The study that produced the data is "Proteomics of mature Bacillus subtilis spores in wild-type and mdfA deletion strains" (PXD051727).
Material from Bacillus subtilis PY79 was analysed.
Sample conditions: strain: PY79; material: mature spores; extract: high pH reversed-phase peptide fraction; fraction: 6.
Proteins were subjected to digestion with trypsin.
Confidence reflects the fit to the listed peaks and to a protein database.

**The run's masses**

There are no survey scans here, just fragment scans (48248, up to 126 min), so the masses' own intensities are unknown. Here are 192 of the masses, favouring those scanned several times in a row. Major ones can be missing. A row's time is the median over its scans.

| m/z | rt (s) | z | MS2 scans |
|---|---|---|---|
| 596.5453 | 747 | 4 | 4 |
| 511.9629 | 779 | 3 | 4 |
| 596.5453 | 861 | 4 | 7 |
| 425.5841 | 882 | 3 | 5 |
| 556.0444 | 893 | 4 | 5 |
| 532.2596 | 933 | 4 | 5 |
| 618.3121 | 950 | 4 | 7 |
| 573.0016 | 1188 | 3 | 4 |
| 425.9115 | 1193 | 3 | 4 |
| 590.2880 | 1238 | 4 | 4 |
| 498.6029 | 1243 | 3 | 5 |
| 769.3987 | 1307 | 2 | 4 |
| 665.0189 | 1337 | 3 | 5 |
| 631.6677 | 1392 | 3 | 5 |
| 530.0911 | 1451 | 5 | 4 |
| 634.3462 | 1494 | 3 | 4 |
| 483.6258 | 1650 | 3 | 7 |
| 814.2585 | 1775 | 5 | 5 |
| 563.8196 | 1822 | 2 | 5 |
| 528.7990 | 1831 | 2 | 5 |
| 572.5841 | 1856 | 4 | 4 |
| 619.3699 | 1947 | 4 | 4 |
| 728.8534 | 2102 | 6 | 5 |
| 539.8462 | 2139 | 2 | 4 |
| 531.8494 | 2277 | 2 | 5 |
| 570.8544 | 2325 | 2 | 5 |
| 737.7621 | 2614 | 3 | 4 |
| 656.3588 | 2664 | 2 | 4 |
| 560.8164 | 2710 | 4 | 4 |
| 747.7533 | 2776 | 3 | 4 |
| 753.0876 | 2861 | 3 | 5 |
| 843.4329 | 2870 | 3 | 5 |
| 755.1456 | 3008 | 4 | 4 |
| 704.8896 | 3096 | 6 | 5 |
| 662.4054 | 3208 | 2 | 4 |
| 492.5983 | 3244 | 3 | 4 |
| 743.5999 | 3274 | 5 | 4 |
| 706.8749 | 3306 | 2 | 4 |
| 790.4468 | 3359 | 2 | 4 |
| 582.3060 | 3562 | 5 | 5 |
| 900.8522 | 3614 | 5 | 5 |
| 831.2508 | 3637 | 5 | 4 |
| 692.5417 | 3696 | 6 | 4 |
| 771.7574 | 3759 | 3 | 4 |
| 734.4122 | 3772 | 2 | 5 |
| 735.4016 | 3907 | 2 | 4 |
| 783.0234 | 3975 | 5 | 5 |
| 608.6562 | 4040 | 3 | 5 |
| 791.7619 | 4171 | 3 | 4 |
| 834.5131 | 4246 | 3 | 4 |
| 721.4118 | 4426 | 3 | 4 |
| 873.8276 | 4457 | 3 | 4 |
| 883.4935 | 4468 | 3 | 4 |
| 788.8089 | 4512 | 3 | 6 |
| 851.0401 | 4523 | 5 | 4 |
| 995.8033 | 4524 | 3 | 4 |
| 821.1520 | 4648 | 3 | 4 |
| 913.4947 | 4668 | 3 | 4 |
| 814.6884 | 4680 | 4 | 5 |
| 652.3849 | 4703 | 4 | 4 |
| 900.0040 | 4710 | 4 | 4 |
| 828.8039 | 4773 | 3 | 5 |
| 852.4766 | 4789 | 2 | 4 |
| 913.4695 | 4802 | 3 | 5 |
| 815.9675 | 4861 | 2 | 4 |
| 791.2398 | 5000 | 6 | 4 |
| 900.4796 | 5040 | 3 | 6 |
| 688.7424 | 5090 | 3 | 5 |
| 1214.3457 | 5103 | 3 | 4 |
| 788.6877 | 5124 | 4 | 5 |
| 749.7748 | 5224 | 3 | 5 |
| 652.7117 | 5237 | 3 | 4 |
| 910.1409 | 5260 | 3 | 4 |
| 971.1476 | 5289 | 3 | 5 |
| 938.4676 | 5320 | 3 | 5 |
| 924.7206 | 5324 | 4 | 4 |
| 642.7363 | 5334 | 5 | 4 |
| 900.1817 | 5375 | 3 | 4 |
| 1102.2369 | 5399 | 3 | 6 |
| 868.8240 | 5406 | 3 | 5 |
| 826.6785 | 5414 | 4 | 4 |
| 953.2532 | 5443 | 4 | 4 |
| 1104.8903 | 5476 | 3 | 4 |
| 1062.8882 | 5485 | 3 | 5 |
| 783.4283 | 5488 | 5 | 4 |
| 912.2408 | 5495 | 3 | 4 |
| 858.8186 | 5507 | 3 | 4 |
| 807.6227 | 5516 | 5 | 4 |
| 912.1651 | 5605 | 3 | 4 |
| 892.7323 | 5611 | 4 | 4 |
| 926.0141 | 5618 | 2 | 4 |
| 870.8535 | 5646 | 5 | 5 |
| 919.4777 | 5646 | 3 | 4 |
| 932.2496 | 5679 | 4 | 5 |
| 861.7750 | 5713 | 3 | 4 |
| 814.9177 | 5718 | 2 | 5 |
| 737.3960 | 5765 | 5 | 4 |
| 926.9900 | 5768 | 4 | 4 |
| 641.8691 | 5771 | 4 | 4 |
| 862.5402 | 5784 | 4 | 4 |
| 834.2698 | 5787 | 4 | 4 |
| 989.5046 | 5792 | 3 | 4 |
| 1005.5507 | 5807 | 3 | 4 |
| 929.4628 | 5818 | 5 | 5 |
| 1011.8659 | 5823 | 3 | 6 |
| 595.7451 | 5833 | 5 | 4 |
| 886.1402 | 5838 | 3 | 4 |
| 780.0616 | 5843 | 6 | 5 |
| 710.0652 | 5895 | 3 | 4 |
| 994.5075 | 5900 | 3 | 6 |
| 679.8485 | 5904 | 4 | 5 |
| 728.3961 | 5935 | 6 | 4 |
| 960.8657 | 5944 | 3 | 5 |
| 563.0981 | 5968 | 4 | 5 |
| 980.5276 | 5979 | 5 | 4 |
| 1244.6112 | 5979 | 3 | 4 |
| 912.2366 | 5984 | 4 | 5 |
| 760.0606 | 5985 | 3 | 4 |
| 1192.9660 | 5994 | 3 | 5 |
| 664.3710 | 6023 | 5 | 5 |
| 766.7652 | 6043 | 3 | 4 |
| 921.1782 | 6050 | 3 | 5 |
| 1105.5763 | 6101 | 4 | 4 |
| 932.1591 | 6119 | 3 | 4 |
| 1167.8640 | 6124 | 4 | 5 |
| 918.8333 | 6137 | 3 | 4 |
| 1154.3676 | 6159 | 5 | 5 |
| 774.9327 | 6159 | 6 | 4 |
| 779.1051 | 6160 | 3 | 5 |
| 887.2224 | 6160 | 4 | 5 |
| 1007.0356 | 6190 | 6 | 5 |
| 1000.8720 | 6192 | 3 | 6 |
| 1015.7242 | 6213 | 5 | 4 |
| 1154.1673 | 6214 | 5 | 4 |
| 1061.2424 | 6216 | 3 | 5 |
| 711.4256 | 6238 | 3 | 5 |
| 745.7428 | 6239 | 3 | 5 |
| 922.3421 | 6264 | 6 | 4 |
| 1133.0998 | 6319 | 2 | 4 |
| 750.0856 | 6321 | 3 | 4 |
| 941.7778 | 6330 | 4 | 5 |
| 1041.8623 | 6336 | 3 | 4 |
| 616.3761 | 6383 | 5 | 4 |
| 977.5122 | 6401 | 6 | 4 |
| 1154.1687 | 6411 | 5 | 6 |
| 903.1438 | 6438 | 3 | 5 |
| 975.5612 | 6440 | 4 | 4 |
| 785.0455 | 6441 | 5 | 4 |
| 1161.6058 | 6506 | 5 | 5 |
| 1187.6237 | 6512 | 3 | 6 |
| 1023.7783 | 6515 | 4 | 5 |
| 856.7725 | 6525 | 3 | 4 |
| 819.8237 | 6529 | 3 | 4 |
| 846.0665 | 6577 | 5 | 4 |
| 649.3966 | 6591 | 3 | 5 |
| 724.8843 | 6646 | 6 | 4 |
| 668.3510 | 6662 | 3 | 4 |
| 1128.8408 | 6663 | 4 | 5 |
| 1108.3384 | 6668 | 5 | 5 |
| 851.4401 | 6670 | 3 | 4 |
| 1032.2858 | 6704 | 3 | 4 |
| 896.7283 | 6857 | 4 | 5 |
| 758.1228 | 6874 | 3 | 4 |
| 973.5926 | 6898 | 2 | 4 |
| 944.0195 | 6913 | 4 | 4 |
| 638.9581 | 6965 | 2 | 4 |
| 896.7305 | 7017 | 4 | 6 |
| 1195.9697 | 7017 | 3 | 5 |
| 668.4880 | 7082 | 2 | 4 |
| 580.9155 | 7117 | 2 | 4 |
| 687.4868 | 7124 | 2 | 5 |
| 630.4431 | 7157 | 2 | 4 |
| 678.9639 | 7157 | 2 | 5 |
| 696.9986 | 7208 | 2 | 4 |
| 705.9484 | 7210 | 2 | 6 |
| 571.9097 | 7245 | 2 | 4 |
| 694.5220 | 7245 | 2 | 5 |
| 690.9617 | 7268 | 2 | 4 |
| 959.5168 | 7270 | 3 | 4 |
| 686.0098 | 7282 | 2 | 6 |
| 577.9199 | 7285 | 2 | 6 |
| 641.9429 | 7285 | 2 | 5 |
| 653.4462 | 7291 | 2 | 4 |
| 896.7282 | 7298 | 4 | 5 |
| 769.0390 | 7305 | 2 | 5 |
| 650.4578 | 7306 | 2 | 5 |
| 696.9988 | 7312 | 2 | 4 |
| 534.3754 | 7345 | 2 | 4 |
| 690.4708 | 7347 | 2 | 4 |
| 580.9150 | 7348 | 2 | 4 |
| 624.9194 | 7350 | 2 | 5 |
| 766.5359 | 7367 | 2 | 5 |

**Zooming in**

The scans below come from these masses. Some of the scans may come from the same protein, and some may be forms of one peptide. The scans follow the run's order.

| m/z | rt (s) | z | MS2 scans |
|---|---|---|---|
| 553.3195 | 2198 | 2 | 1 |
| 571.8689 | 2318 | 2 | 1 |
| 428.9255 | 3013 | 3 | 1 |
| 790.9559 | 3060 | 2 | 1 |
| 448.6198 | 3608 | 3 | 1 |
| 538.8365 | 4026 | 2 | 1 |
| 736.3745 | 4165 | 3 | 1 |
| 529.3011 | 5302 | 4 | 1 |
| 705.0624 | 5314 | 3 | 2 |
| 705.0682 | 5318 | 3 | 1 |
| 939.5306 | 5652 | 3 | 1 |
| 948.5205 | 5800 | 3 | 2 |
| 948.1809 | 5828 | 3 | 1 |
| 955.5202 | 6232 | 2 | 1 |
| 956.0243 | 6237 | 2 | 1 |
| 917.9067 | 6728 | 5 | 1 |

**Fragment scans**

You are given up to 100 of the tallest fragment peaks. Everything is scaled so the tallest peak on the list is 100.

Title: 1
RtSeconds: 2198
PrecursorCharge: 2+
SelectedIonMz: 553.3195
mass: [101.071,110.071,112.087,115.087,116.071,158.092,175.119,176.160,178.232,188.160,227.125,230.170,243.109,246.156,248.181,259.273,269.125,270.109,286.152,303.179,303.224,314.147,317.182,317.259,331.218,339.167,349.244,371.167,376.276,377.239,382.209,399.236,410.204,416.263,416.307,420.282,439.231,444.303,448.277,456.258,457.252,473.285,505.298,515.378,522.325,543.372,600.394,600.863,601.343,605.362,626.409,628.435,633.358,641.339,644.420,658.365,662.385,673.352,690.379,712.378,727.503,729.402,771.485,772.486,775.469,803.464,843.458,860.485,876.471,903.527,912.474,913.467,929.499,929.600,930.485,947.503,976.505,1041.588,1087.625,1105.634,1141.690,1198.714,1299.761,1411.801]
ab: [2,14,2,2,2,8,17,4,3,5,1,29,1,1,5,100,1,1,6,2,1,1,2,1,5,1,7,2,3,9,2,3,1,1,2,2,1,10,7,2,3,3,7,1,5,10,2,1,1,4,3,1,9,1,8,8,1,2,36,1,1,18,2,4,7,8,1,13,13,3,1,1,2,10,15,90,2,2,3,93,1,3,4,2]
Top candidate: (tmt)-FAGQGLGAR, firm, 99%
From: Uncharacterized N-acetyltransferase YesJ (yesJ, O31513)
Ion assignments:
101.071,immonium Q
112.087,immonium R-17
158.092,y1-17
175.119,y1
230.170,tag ion
243.109,int. GQG
246.156,y2
286.152,y3-17
303.179,y3
314.147,int. AGQG
349.244,a1
377.239,b1
399.236,y4-17
416.263,y4
420.282,a2
448.277,b2
456.258,y5-17
473.285,y5
505.298,b3
601.343,y6
605.362,a4
633.358,b4
641.339,y7-17
658.365,y7
662.385,a5
673.352,b5-17
690.379,b5
712.378,y8-17
729.402,y8
775.469,a6
803.464,b6
843.458,b7-17
860.485,b7
1105.634,precursor
Probably mixed in: (tmt)-TLVTHQTGPDGQVIK(tmt)R (4+), giving b2 444.303, b3 543.372, b4 644.420, y8 1141.690, y9 1198.714, y10 1299.761

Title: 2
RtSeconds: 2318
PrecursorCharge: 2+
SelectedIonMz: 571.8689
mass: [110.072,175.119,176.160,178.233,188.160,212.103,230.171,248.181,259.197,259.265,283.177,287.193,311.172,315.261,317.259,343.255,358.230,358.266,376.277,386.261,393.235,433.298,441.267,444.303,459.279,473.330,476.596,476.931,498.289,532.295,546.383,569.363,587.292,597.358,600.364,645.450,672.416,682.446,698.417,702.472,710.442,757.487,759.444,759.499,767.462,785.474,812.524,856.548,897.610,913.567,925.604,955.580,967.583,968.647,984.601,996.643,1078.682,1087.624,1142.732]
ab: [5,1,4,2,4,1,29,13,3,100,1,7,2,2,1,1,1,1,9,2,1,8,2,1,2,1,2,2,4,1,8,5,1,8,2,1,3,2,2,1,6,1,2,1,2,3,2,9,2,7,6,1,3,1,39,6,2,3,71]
Top candidate: (tmt)-GPGGVIGK(tmt), firm, 99%
From: Glutamate 5-kinase 1 (proB, P39820)
Ion assignments:
230.171,tag ion
259.197,a1
287.193,b1
358.266,y1-18
376.277,y1
433.298,y2
441.267,b3
498.289,b4
546.383,y3
569.363,a5
597.358,b5
645.450,y4
682.446,a6
702.472,y5
710.442,b6
759.499,y6
767.462,b7
856.548,y7
1142.732,precursor

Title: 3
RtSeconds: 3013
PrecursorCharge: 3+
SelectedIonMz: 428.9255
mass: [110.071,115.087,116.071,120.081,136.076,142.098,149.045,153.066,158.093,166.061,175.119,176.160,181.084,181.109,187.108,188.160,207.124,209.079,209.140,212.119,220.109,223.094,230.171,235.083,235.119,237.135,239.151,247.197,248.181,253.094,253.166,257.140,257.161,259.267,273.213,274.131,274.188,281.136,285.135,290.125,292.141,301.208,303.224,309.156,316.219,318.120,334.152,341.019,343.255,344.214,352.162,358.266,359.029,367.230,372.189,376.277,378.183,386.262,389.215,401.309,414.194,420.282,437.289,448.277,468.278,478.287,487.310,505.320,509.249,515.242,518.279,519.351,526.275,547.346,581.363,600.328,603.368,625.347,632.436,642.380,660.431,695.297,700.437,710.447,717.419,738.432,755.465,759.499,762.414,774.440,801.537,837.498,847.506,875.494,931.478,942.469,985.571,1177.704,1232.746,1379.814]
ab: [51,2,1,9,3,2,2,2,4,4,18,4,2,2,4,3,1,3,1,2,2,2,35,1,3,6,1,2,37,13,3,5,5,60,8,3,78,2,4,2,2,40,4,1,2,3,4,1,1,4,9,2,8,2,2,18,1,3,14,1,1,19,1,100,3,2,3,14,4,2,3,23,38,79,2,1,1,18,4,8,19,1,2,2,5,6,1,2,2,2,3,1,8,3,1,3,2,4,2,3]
Top candidate: (tmt)-AFVIVHDVR, firm, 99%
From: UPF0750 membrane protein YxkD (yxkD, P94357)
Ion assignments:
110.071,immonium H
120.081,immonium F
158.093,y1-17
175.119,y1
209.140,int. VH-28
230.171,tag ion
237.135,int. VH
253.094,int. HD
257.161,y2-17
273.213,a1
274.188,y2
301.208,b1
352.162,int. VHD
372.189,y3-17
389.215,y3
420.282,a2
448.277,b2
509.249,y4-17
519.351,a3
526.275,y4
547.346,b3
625.347,y5
632.436,a4
660.431,b4
738.432,y6
759.499,b5
837.498,y7

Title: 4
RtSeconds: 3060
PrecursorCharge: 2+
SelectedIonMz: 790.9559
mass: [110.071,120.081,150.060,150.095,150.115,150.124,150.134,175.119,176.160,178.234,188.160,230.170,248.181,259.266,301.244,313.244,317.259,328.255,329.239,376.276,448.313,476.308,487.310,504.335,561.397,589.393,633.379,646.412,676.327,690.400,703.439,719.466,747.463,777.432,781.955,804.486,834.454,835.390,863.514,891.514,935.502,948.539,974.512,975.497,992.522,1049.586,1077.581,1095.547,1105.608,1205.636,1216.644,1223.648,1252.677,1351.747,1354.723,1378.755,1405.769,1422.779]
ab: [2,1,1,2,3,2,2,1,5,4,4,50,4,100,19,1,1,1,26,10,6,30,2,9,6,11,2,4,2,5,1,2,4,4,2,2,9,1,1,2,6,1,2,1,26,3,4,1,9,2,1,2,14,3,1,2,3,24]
Top candidate: (tmt)-VFIGTGSGEQK(tmt), firm, 99%
From: Glutamate 5-kinase 1 (proB, P39820)
Ion assignments:
120.081,immonium F
230.170,tag ion
301.244,a1
329.239,b1
376.276,y1
448.313,a2
476.308,b2
487.310,y2-17
504.335,y2
561.397,a3
589.393,b3
633.379,y3
646.412,b4
690.400,y4
719.466,a5
747.463,b5
777.432,y5
781.955,precursor-18^2
804.486,b6
834.454,y6
891.514,b7
935.502,y7
948.539,b8
974.512,y8-18
975.497,y8-17
992.522,y8
1049.586,a9
1077.581,b9
1105.608,y9
1205.636,b10
1252.677,y10

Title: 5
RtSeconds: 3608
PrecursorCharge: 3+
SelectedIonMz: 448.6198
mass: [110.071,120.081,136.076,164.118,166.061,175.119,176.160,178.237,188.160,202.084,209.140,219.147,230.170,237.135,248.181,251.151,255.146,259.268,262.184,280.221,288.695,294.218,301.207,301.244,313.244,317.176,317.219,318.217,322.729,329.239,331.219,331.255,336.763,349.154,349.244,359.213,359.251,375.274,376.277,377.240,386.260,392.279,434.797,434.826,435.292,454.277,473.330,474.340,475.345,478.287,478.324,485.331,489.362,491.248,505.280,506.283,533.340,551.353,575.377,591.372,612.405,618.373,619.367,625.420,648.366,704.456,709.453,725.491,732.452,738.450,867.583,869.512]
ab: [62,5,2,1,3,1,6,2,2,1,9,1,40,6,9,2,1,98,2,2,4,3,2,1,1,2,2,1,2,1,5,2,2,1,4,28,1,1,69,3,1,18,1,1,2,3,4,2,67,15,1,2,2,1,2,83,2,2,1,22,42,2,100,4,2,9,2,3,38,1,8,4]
Top candidate: (tmt)-EFLIHVK(tmt), firm, 99%
From: Transcriptional dual regulator GltC (gltC, P20668)
Ion assignments:
110.071,immonium H
120.081,immonium F
209.140,int. HV-28
230.170,tag ion
237.135,int. HV
251.151,int. IH
331.219,a1
359.213,b1
359.251,y1-17
376.277,y1
475.345,y2
478.287,a2
506.283,b2
591.372,a3
612.405,y3
619.367,b3
704.456,a4
725.491,y4
732.452,b4
869.512,b5

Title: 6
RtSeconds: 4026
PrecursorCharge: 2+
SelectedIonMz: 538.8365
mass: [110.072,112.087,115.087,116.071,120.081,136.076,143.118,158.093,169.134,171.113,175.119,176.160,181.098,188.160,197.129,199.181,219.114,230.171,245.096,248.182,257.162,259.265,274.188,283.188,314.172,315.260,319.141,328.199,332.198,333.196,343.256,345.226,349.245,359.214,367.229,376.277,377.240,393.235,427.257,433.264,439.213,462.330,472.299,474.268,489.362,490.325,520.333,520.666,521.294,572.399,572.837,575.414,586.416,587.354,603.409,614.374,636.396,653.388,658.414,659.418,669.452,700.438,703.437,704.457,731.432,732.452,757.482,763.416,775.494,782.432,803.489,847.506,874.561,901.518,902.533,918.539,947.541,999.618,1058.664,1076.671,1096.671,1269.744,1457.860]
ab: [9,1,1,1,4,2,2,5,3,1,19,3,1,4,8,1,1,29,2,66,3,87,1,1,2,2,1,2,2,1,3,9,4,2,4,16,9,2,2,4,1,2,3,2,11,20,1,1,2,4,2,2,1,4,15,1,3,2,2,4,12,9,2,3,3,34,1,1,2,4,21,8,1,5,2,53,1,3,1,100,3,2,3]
Top candidate: (tmt)-FLIEAVR, firm, 99%
From: Transcriptional dual regulator GltC (gltC, P20668)
Ion assignments:
112.087,immonium R-17
120.081,immonium F
158.093,y1-17
175.119,y1
230.171,tag ion
257.162,y2-17
274.188,y2
314.172,int. IEA
328.199,y3-17
345.226,y3
349.245,a1
377.240,b1
427.257,int. LIEA
462.330,a2
474.268,y4
490.325,b2
575.414,a3
587.354,y5
603.409,b3
700.438,y6
704.457,a4
732.452,b4
775.494,a5
803.489,b5
1076.671,precursor

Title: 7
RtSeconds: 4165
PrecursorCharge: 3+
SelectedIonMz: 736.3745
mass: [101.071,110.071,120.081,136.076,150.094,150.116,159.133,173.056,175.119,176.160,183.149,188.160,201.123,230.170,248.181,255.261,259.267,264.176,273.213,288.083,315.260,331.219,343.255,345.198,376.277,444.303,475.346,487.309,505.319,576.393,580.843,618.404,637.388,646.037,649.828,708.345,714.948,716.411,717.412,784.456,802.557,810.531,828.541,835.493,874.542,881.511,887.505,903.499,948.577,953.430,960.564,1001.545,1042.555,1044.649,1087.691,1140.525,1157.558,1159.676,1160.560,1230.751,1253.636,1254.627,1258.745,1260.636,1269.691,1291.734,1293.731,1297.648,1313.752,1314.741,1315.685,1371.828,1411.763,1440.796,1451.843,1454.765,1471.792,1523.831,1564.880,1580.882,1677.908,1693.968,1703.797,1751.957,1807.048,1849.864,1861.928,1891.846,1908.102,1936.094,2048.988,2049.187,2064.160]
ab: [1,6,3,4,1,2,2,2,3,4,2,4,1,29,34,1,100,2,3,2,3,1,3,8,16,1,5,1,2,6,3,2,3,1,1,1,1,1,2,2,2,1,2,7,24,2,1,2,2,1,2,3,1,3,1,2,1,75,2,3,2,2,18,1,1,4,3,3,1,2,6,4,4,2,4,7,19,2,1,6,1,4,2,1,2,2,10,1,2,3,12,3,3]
Top candidate: unknown

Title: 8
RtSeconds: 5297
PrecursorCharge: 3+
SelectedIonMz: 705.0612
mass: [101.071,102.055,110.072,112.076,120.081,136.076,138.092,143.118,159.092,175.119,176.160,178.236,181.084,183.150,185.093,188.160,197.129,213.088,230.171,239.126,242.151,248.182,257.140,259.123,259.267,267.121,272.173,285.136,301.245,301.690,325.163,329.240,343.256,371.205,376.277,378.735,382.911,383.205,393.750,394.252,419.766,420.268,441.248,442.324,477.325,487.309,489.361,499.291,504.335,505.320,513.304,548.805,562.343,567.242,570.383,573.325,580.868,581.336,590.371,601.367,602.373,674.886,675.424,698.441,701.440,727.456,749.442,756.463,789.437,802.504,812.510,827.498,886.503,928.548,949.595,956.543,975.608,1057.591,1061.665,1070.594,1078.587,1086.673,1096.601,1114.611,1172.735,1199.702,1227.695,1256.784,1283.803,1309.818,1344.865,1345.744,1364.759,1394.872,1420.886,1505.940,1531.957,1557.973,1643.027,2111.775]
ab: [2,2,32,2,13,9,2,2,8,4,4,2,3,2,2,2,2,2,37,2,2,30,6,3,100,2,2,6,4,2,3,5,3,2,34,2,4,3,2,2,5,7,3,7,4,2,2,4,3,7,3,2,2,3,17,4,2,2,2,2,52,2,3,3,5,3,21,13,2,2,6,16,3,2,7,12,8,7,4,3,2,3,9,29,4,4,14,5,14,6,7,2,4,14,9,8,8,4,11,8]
Top candidate: (tmt)-VLQWAETGIHFPEK(tmt), good, 90%
From: Uncharacterized N-acetyltransferase YesJ (yesJ, O31513)
Ion assignments:
101.071,immonium Q
102.055,immonium E
110.072,immonium H
120.081,immonium F
159.092,immonium W
230.171,tag ion
242.151,int. LQ
257.140,int. HF-28
285.136,int. HF
301.245,a1
301.690,y3^2
329.240,b1
376.277,y1
442.324,b2
487.309,y2-18
505.320,y2
570.383,b3
602.373,y3
749.442,y4
756.463,b4
827.498,b5
886.503,y5
928.548,a6
956.543,b6
1057.591,b7
1096.601,b8-18
1114.611,b8
1199.702,a9
1227.695,b9
1364.759,b10

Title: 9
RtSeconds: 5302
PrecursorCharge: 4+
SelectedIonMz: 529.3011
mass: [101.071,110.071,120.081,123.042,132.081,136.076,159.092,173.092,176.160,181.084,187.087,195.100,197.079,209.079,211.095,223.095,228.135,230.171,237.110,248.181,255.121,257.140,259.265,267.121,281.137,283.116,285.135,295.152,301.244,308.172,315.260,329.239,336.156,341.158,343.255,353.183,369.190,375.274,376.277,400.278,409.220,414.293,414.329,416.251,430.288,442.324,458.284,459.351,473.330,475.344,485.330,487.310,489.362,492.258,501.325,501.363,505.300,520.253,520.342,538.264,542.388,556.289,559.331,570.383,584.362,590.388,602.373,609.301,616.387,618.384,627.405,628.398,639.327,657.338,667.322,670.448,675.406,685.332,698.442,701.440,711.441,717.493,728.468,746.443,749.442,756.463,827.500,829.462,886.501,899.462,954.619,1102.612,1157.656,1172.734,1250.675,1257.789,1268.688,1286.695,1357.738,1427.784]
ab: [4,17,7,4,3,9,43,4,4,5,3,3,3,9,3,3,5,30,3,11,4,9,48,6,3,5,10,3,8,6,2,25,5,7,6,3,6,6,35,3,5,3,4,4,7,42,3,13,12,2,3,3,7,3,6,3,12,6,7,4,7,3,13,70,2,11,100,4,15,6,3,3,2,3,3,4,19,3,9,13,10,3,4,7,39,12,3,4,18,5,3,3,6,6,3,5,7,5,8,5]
Top candidate: (tmt)-VLQWAETGIHFPEK(tmt) selected as M+1, firm, 99%
From: Uncharacterized N-acetyltransferase YesJ (yesJ, O31513)
Ion assignments:
101.071,immonium Q
110.071,immonium H
120.081,immonium F
159.092,immonium W
230.171,tag ion
257.140,int. HF-28
285.135,int. HF
301.244,a1
308.172,int. GIH
329.239,b1
376.277,y1
409.220,int. TGIH
414.329,a2
442.324,b2
487.310,y2-18
542.388,a3
570.383,b3
584.362,y3-18
602.373,y3
728.468,a4
749.442,y4
756.463,b4
827.500,b5
886.501,y5
1157.656,y8
1268.688,y9-18
1286.695,y9
1357.738,y10

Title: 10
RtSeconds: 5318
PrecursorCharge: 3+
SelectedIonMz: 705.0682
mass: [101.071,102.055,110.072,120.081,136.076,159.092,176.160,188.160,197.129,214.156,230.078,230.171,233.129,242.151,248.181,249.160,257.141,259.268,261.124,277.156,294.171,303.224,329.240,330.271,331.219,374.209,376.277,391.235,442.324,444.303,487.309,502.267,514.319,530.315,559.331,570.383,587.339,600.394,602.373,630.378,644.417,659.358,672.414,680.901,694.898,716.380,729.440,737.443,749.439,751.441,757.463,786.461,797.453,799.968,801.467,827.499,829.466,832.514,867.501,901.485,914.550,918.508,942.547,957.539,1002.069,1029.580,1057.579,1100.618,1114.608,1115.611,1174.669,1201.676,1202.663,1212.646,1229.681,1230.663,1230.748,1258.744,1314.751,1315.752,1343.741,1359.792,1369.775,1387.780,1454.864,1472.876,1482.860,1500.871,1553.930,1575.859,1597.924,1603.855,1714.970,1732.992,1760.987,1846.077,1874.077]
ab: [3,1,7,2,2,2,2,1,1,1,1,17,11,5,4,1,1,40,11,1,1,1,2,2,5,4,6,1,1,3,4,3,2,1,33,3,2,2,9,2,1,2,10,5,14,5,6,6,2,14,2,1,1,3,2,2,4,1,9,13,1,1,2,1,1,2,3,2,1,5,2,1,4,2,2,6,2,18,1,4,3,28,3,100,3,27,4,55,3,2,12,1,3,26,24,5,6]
Same precursor as scan 8 and at about the same time. Recurring here: that scan's b1, b2, b3, b5, b8, y1, y3 and y4.
Top candidate: (tmt)-VLQWAETGIHFPEK(tmt), good, 90%
From: Uncharacterized N-acetyltransferase YesJ (yesJ, O31513)
Ion assignments:
101.071,immonium Q
102.055,immonium E
110.072,immonium H
120.081,immonium F
159.092,immonium W
230.171,tag ion
329.240,b1
376.277,y1
442.324,b2
487.309,y2-18
570.383,b3
602.373,y3
749.439,y4
827.499,b5
1114.608,b8

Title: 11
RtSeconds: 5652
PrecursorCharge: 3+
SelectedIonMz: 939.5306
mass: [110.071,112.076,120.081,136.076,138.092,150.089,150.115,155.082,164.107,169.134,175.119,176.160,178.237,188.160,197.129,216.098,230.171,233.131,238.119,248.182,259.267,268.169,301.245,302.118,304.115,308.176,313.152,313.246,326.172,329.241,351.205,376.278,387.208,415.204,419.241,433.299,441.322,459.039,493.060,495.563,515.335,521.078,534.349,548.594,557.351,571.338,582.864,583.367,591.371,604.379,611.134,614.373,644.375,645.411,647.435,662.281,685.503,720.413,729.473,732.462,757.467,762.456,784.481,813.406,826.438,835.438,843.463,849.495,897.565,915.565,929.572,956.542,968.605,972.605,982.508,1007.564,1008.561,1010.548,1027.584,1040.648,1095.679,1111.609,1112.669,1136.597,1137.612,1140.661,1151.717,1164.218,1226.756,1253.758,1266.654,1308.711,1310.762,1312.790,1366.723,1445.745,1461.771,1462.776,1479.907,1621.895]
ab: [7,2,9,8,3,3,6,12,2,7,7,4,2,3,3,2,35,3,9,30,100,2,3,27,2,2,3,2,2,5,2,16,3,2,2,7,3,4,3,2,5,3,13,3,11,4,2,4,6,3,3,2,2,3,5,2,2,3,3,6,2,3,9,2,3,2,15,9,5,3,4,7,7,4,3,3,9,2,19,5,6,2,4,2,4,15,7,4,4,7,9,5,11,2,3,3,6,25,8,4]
Top candidate: (tmt)-NRDIDLALLGPVPTNFSDITGK(tmt) selected as M+2, firm, 98%
From: Transcriptional dual regulator GltC (gltC, P20668)
Ion assignments:
120.081,immonium F
230.171,tag ion
268.169,int. LGP
308.176,b3^2
313.152,int. PTN
351.205,int. GPVP
376.278,y1
433.299,y2
534.349,y3
647.435,y4
662.281,int. PTNFSD
762.456,y5
826.438,b5-17
843.463,b5
849.495,y6
956.542,b6
1010.548,b7-17
1027.584,b7
1112.669,a8
1140.661,b8
1253.758,b9
1308.711,y10
1310.762,b10

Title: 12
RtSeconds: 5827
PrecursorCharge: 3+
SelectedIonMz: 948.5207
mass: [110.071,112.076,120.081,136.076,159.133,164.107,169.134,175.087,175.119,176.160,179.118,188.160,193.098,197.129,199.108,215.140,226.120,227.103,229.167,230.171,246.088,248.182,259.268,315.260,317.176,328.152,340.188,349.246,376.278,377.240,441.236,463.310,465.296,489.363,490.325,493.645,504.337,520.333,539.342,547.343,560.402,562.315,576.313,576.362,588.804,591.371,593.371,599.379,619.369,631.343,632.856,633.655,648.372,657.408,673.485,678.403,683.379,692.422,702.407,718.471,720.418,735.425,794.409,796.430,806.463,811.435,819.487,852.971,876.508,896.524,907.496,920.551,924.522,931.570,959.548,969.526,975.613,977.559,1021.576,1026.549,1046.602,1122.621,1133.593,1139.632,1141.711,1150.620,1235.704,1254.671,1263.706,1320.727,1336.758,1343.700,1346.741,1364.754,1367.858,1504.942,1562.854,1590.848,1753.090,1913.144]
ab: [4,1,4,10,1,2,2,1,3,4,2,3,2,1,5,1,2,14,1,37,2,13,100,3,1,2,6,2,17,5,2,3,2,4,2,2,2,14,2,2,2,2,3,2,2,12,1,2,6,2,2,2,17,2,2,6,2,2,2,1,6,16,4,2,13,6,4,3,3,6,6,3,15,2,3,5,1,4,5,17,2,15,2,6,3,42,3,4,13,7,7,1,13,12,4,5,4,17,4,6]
Top candidate: (tmt)-RFDYLPEITPELLGYAGSAGSK(tmt) selected as M+1, firm, 99%
From: Glutamate 5-kinase 1 (proB, P39820)
Ion assignments:
120.081,immonium F
136.076,immonium Y
197.129,int. IT-18
199.108,int. TP
215.140,int. IT
227.103,int. PE
230.171,tag ion
328.152,int. TPE
340.188,int. LPE
376.278,y1
441.236,int. PEIT
463.310,y2
520.333,y3
591.371,y4
631.343,b3-17
648.372,b3
678.403,y5
735.425,y6
794.409,b4-17
806.463,y7
811.435,b4
896.524,a5
907.496,b5-17
924.522,b5
969.526,y8
1021.576,b6
1026.549,y9
1122.621,a7
1133.593,b7-17
1139.632,y10
1150.620,b7
1235.704,a8
1263.706,b8
1336.758,a9
1346.741,b9-18
1364.754,b9
1562.854,a11
1590.848,b11

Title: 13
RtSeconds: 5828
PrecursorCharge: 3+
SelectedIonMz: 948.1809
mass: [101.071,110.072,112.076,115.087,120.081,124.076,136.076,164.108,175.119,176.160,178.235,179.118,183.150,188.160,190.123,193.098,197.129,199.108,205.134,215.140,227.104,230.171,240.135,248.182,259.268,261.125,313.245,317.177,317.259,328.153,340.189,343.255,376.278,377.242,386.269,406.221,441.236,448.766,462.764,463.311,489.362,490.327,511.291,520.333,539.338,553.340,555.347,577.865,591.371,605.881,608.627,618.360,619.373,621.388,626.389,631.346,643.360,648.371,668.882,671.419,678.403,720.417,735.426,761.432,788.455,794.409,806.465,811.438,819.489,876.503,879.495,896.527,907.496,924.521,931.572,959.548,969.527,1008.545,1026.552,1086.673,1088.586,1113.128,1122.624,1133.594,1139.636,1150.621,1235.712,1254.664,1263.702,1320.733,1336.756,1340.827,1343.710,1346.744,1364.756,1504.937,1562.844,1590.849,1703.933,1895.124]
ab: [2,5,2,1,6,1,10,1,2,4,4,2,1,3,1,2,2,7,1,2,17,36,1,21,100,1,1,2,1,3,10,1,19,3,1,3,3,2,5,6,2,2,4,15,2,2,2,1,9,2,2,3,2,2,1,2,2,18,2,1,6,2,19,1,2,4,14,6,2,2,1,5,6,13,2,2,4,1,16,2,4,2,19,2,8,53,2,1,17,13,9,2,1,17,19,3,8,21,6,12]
Top candidate: (tmt)-RFDYLPEITPELLGYAGSAGSK(tmt), firm, 99%
From: Glutamate 5-kinase 1 (proB, P39820)
Ion assignments:
120.081,immonium F
136.076,immonium Y
197.129,int. IT-18
199.108,int. TP
215.140,int. IT
227.104,int. PE
230.171,tag ion
328.153,int. TPE
340.189,int. LPE
376.278,y1
406.221,b4^2
441.236,int. PEIT
462.764,b5^2
463.311,y2
511.291,b6^2
520.333,y3
591.371,y4
631.346,b3-17
648.371,b3
678.403,y5
735.426,y6
788.455,y7-18
794.409,b4-17
806.465,y7
811.438,b4
896.527,a5
907.496,b5-17
924.521,b5
969.527,y8
1008.545,y9-18
1026.552,y9
1122.624,a7
1133.594,b7-17
1139.636,y10
1150.621,b7
1235.712,a8
1263.702,b8
1336.756,a9
1346.744,b9-18
1364.756,b9
1562.844,y14-17
1590.849,b11
1703.933,b12

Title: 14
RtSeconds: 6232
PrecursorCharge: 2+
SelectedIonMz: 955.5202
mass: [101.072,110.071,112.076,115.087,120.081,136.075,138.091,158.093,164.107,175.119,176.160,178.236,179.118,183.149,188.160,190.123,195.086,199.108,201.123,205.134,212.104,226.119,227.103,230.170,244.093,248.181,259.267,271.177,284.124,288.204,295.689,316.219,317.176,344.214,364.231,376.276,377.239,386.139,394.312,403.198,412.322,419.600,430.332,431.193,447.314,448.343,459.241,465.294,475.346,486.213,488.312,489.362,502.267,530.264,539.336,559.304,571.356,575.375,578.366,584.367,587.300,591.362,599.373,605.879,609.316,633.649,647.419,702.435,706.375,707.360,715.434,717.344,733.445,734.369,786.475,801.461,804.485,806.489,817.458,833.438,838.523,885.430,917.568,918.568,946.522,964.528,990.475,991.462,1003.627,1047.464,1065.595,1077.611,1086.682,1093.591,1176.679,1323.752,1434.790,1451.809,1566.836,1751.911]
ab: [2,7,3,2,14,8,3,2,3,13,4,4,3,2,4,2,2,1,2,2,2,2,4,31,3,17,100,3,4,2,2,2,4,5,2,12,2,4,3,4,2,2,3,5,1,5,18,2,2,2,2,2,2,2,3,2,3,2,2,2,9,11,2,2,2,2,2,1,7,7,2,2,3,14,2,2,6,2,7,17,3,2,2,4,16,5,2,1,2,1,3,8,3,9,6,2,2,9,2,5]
Top candidate: (tmt)-NDQFVLFPEGFVLR, firm, 99%
From: Transcriptional dual regulator GltC (gltC, P20668)
Ion assignments:
101.072,immonium Q
120.081,immonium F
158.093,y1-17
175.119,y1
230.170,tag ion
271.177,y2-17
284.124,int. PEG
288.204,y2
316.219,a1
344.214,b1
431.193,int. FPEG
459.241,b2
530.264,int. PEGFV
559.304,a3
587.300,b3
591.362,y5
706.375,a4
717.344,b4-17
734.369,b4
817.458,y7
833.438,b5
946.522,b6
964.528,y8
1065.595,a7
1077.611,y9
1093.591,b7
1176.679,y10
1323.752,y11
1434.790,y12-17
1451.809,y12
1566.836,y13

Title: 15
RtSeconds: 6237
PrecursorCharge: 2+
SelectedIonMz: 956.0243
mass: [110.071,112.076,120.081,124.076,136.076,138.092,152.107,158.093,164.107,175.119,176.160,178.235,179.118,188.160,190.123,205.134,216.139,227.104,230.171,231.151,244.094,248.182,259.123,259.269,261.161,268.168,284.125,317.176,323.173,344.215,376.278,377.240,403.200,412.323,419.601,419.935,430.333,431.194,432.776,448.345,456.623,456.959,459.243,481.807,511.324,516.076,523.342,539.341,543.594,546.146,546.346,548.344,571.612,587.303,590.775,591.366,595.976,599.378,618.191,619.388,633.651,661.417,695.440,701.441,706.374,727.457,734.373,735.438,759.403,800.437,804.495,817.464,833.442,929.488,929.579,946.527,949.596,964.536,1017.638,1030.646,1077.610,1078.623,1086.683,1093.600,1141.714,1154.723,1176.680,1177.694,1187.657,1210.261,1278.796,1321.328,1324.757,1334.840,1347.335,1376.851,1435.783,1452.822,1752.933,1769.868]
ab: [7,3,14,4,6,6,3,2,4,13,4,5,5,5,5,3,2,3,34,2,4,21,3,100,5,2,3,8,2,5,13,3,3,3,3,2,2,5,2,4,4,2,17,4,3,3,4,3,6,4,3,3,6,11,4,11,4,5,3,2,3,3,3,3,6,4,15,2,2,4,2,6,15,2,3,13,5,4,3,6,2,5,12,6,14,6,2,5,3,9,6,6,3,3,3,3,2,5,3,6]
Top candidate: (tmt)-NDQFVLFPEGFVLR selected as M+1, firm, 99%
From: Transcriptional dual regulator GltC (gltC, P20668)
Ion assignments:
120.081,immonium F
158.093,y1-17
175.119,y1
230.171,tag ion
284.125,int. PEG
344.215,b1
431.194,int. FPEG
459.243,b2
587.303,b3
591.366,y5
706.374,a4
734.373,b4
800.437,y7-17
817.464,y7
833.442,b5
929.488,b6-17
946.527,b6
964.536,y8
1077.610,y9
1078.623,y9 13C
1093.600,b7
1176.680,y10

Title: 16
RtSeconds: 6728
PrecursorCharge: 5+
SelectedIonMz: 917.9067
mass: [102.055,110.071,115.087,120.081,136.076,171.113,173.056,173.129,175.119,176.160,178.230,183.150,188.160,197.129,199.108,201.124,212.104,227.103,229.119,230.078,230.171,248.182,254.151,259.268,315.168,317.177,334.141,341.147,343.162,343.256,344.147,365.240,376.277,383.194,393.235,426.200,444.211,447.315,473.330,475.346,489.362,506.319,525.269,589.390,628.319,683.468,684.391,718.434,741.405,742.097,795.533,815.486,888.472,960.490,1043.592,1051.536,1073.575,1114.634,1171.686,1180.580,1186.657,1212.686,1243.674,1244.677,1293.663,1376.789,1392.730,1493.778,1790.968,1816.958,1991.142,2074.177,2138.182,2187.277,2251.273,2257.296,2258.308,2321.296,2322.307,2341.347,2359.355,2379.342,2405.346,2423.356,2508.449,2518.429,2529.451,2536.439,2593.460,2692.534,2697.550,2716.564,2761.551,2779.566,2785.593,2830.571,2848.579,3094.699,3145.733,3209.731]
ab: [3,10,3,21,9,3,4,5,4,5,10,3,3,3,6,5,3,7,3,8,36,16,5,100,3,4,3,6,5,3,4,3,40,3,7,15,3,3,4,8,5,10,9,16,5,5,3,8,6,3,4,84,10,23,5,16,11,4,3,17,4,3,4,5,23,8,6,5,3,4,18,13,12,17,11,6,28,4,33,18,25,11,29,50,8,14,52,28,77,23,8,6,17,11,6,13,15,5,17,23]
Top candidate: (tmt)-YLPATEK(tmt)DK(tmt)QEM(ox)LATIGVSSIDDLFADIPENVK(tmt) selected as M+2, firm, 99%
From: Probable glycine dehydrogenase (decarboxylating) subunit 1 (gcvPA, P54376)
Ion assignments:
102.055,immonium E
120.081,immonium F
136.076,immonium Y
171.113,int. IG
173.129,int. SI-28
199.108,int. PE-28
201.124,int. SI
227.103,int. PE
229.119,int. ID
230.171,tag ion
334.141,int. FAD
341.147,int. PEN
343.162,int. ENV
344.147,int. IDD
365.240,a1
376.277,y1
393.235,b1
475.346,y2
506.319,b2
589.390,y3
718.434,y4
815.486,y5
1043.592,y7
1114.634,y8
1244.677,y9-17
1376.789,b8
1991.142,b11
2074.177,b12-64
2138.182,b12
2187.277,b13-64
2251.273,b13
2258.308,b14-64
2322.307,b14
2359.355,b15-64
2405.346,b15-18
2423.356,b15
2508.449,a16
2518.429,b16-18
2529.451,b17-64
2536.439,b16
2593.460,b17
2692.534,b18
2761.551,b19-18
2779.566,b19
2848.579,b20-18
3094.699,b22
3145.733,b23-64
3209.731,b23

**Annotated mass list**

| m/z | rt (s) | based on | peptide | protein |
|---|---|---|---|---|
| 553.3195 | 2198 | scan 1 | (tmt)-FAGQGLGAR | yesJ |
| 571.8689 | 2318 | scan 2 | (tmt)-GPGGVIGK(tmt) | proB |
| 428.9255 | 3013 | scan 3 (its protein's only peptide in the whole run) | (tmt)-AFVIVHDVR | yxkD (rests on one peptide) |
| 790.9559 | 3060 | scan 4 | (tmt)-VFIGTGSGEQK(tmt) | proB |
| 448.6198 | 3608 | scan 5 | (tmt)-EFLIHVK(tmt) | gltC |
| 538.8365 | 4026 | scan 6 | (tmt)-FLIEAVR | gltC |
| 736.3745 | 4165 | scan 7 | unlabelled | - |
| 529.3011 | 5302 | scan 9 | (tmt)-VLQWAETGIHFPEK(tmt) selected as M+1 | yesJ |
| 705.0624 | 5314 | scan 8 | (tmt)-VLQWAETGIHFPEK(tmt) | yesJ |
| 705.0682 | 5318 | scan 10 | (tmt)-VLQWAETGIHFPEK(tmt) | yesJ |
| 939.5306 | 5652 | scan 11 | (tmt)-NRDIDLALLGPVPTNFSDITGK(tmt) selected as M+2 | gltC |
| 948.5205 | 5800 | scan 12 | (tmt)-RFDYLPEITPELLGYAGSAGSK(tmt) selected as M+1 | proB |
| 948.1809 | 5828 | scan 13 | (tmt)-RFDYLPEITPELLGYAGSAGSK(tmt) | proB |
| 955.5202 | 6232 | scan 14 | (tmt)-NDQFVLFPEGFVLR | gltC |
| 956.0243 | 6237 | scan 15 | (tmt)-NDQFVLFPEGFVLR selected as M+1 | gltC |
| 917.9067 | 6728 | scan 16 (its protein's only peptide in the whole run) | (tmt)-YLPATEK(tmt)DK(tmt)QEM(ox)LATIGVSSIDDLFADIPENVK(tmt) selected as M+2 | gcvPA (rests on one peptide) |

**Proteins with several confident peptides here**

- Scans 1, 8, 9 and 10: 2 peptides of Uncharacterized N-acetyltransferase YesJ (yesJ, O31513). These scans cover residues 115-137 of its 180 residues.
- Scans 2, 4, 12 and 13: 3 peptides of Glutamate 5-kinase 1 (proB, P39820). These scans cover residues 186-207, 230-240 and 318-325 of its 365 residues.
- Scans 5, 6, 11, 14 and 15: 4 peptides of Transcriptional dual regulator GltC (gltC, P20668). These scans cover residues 63-69, 131-159 and 189-202 of its 300 residues.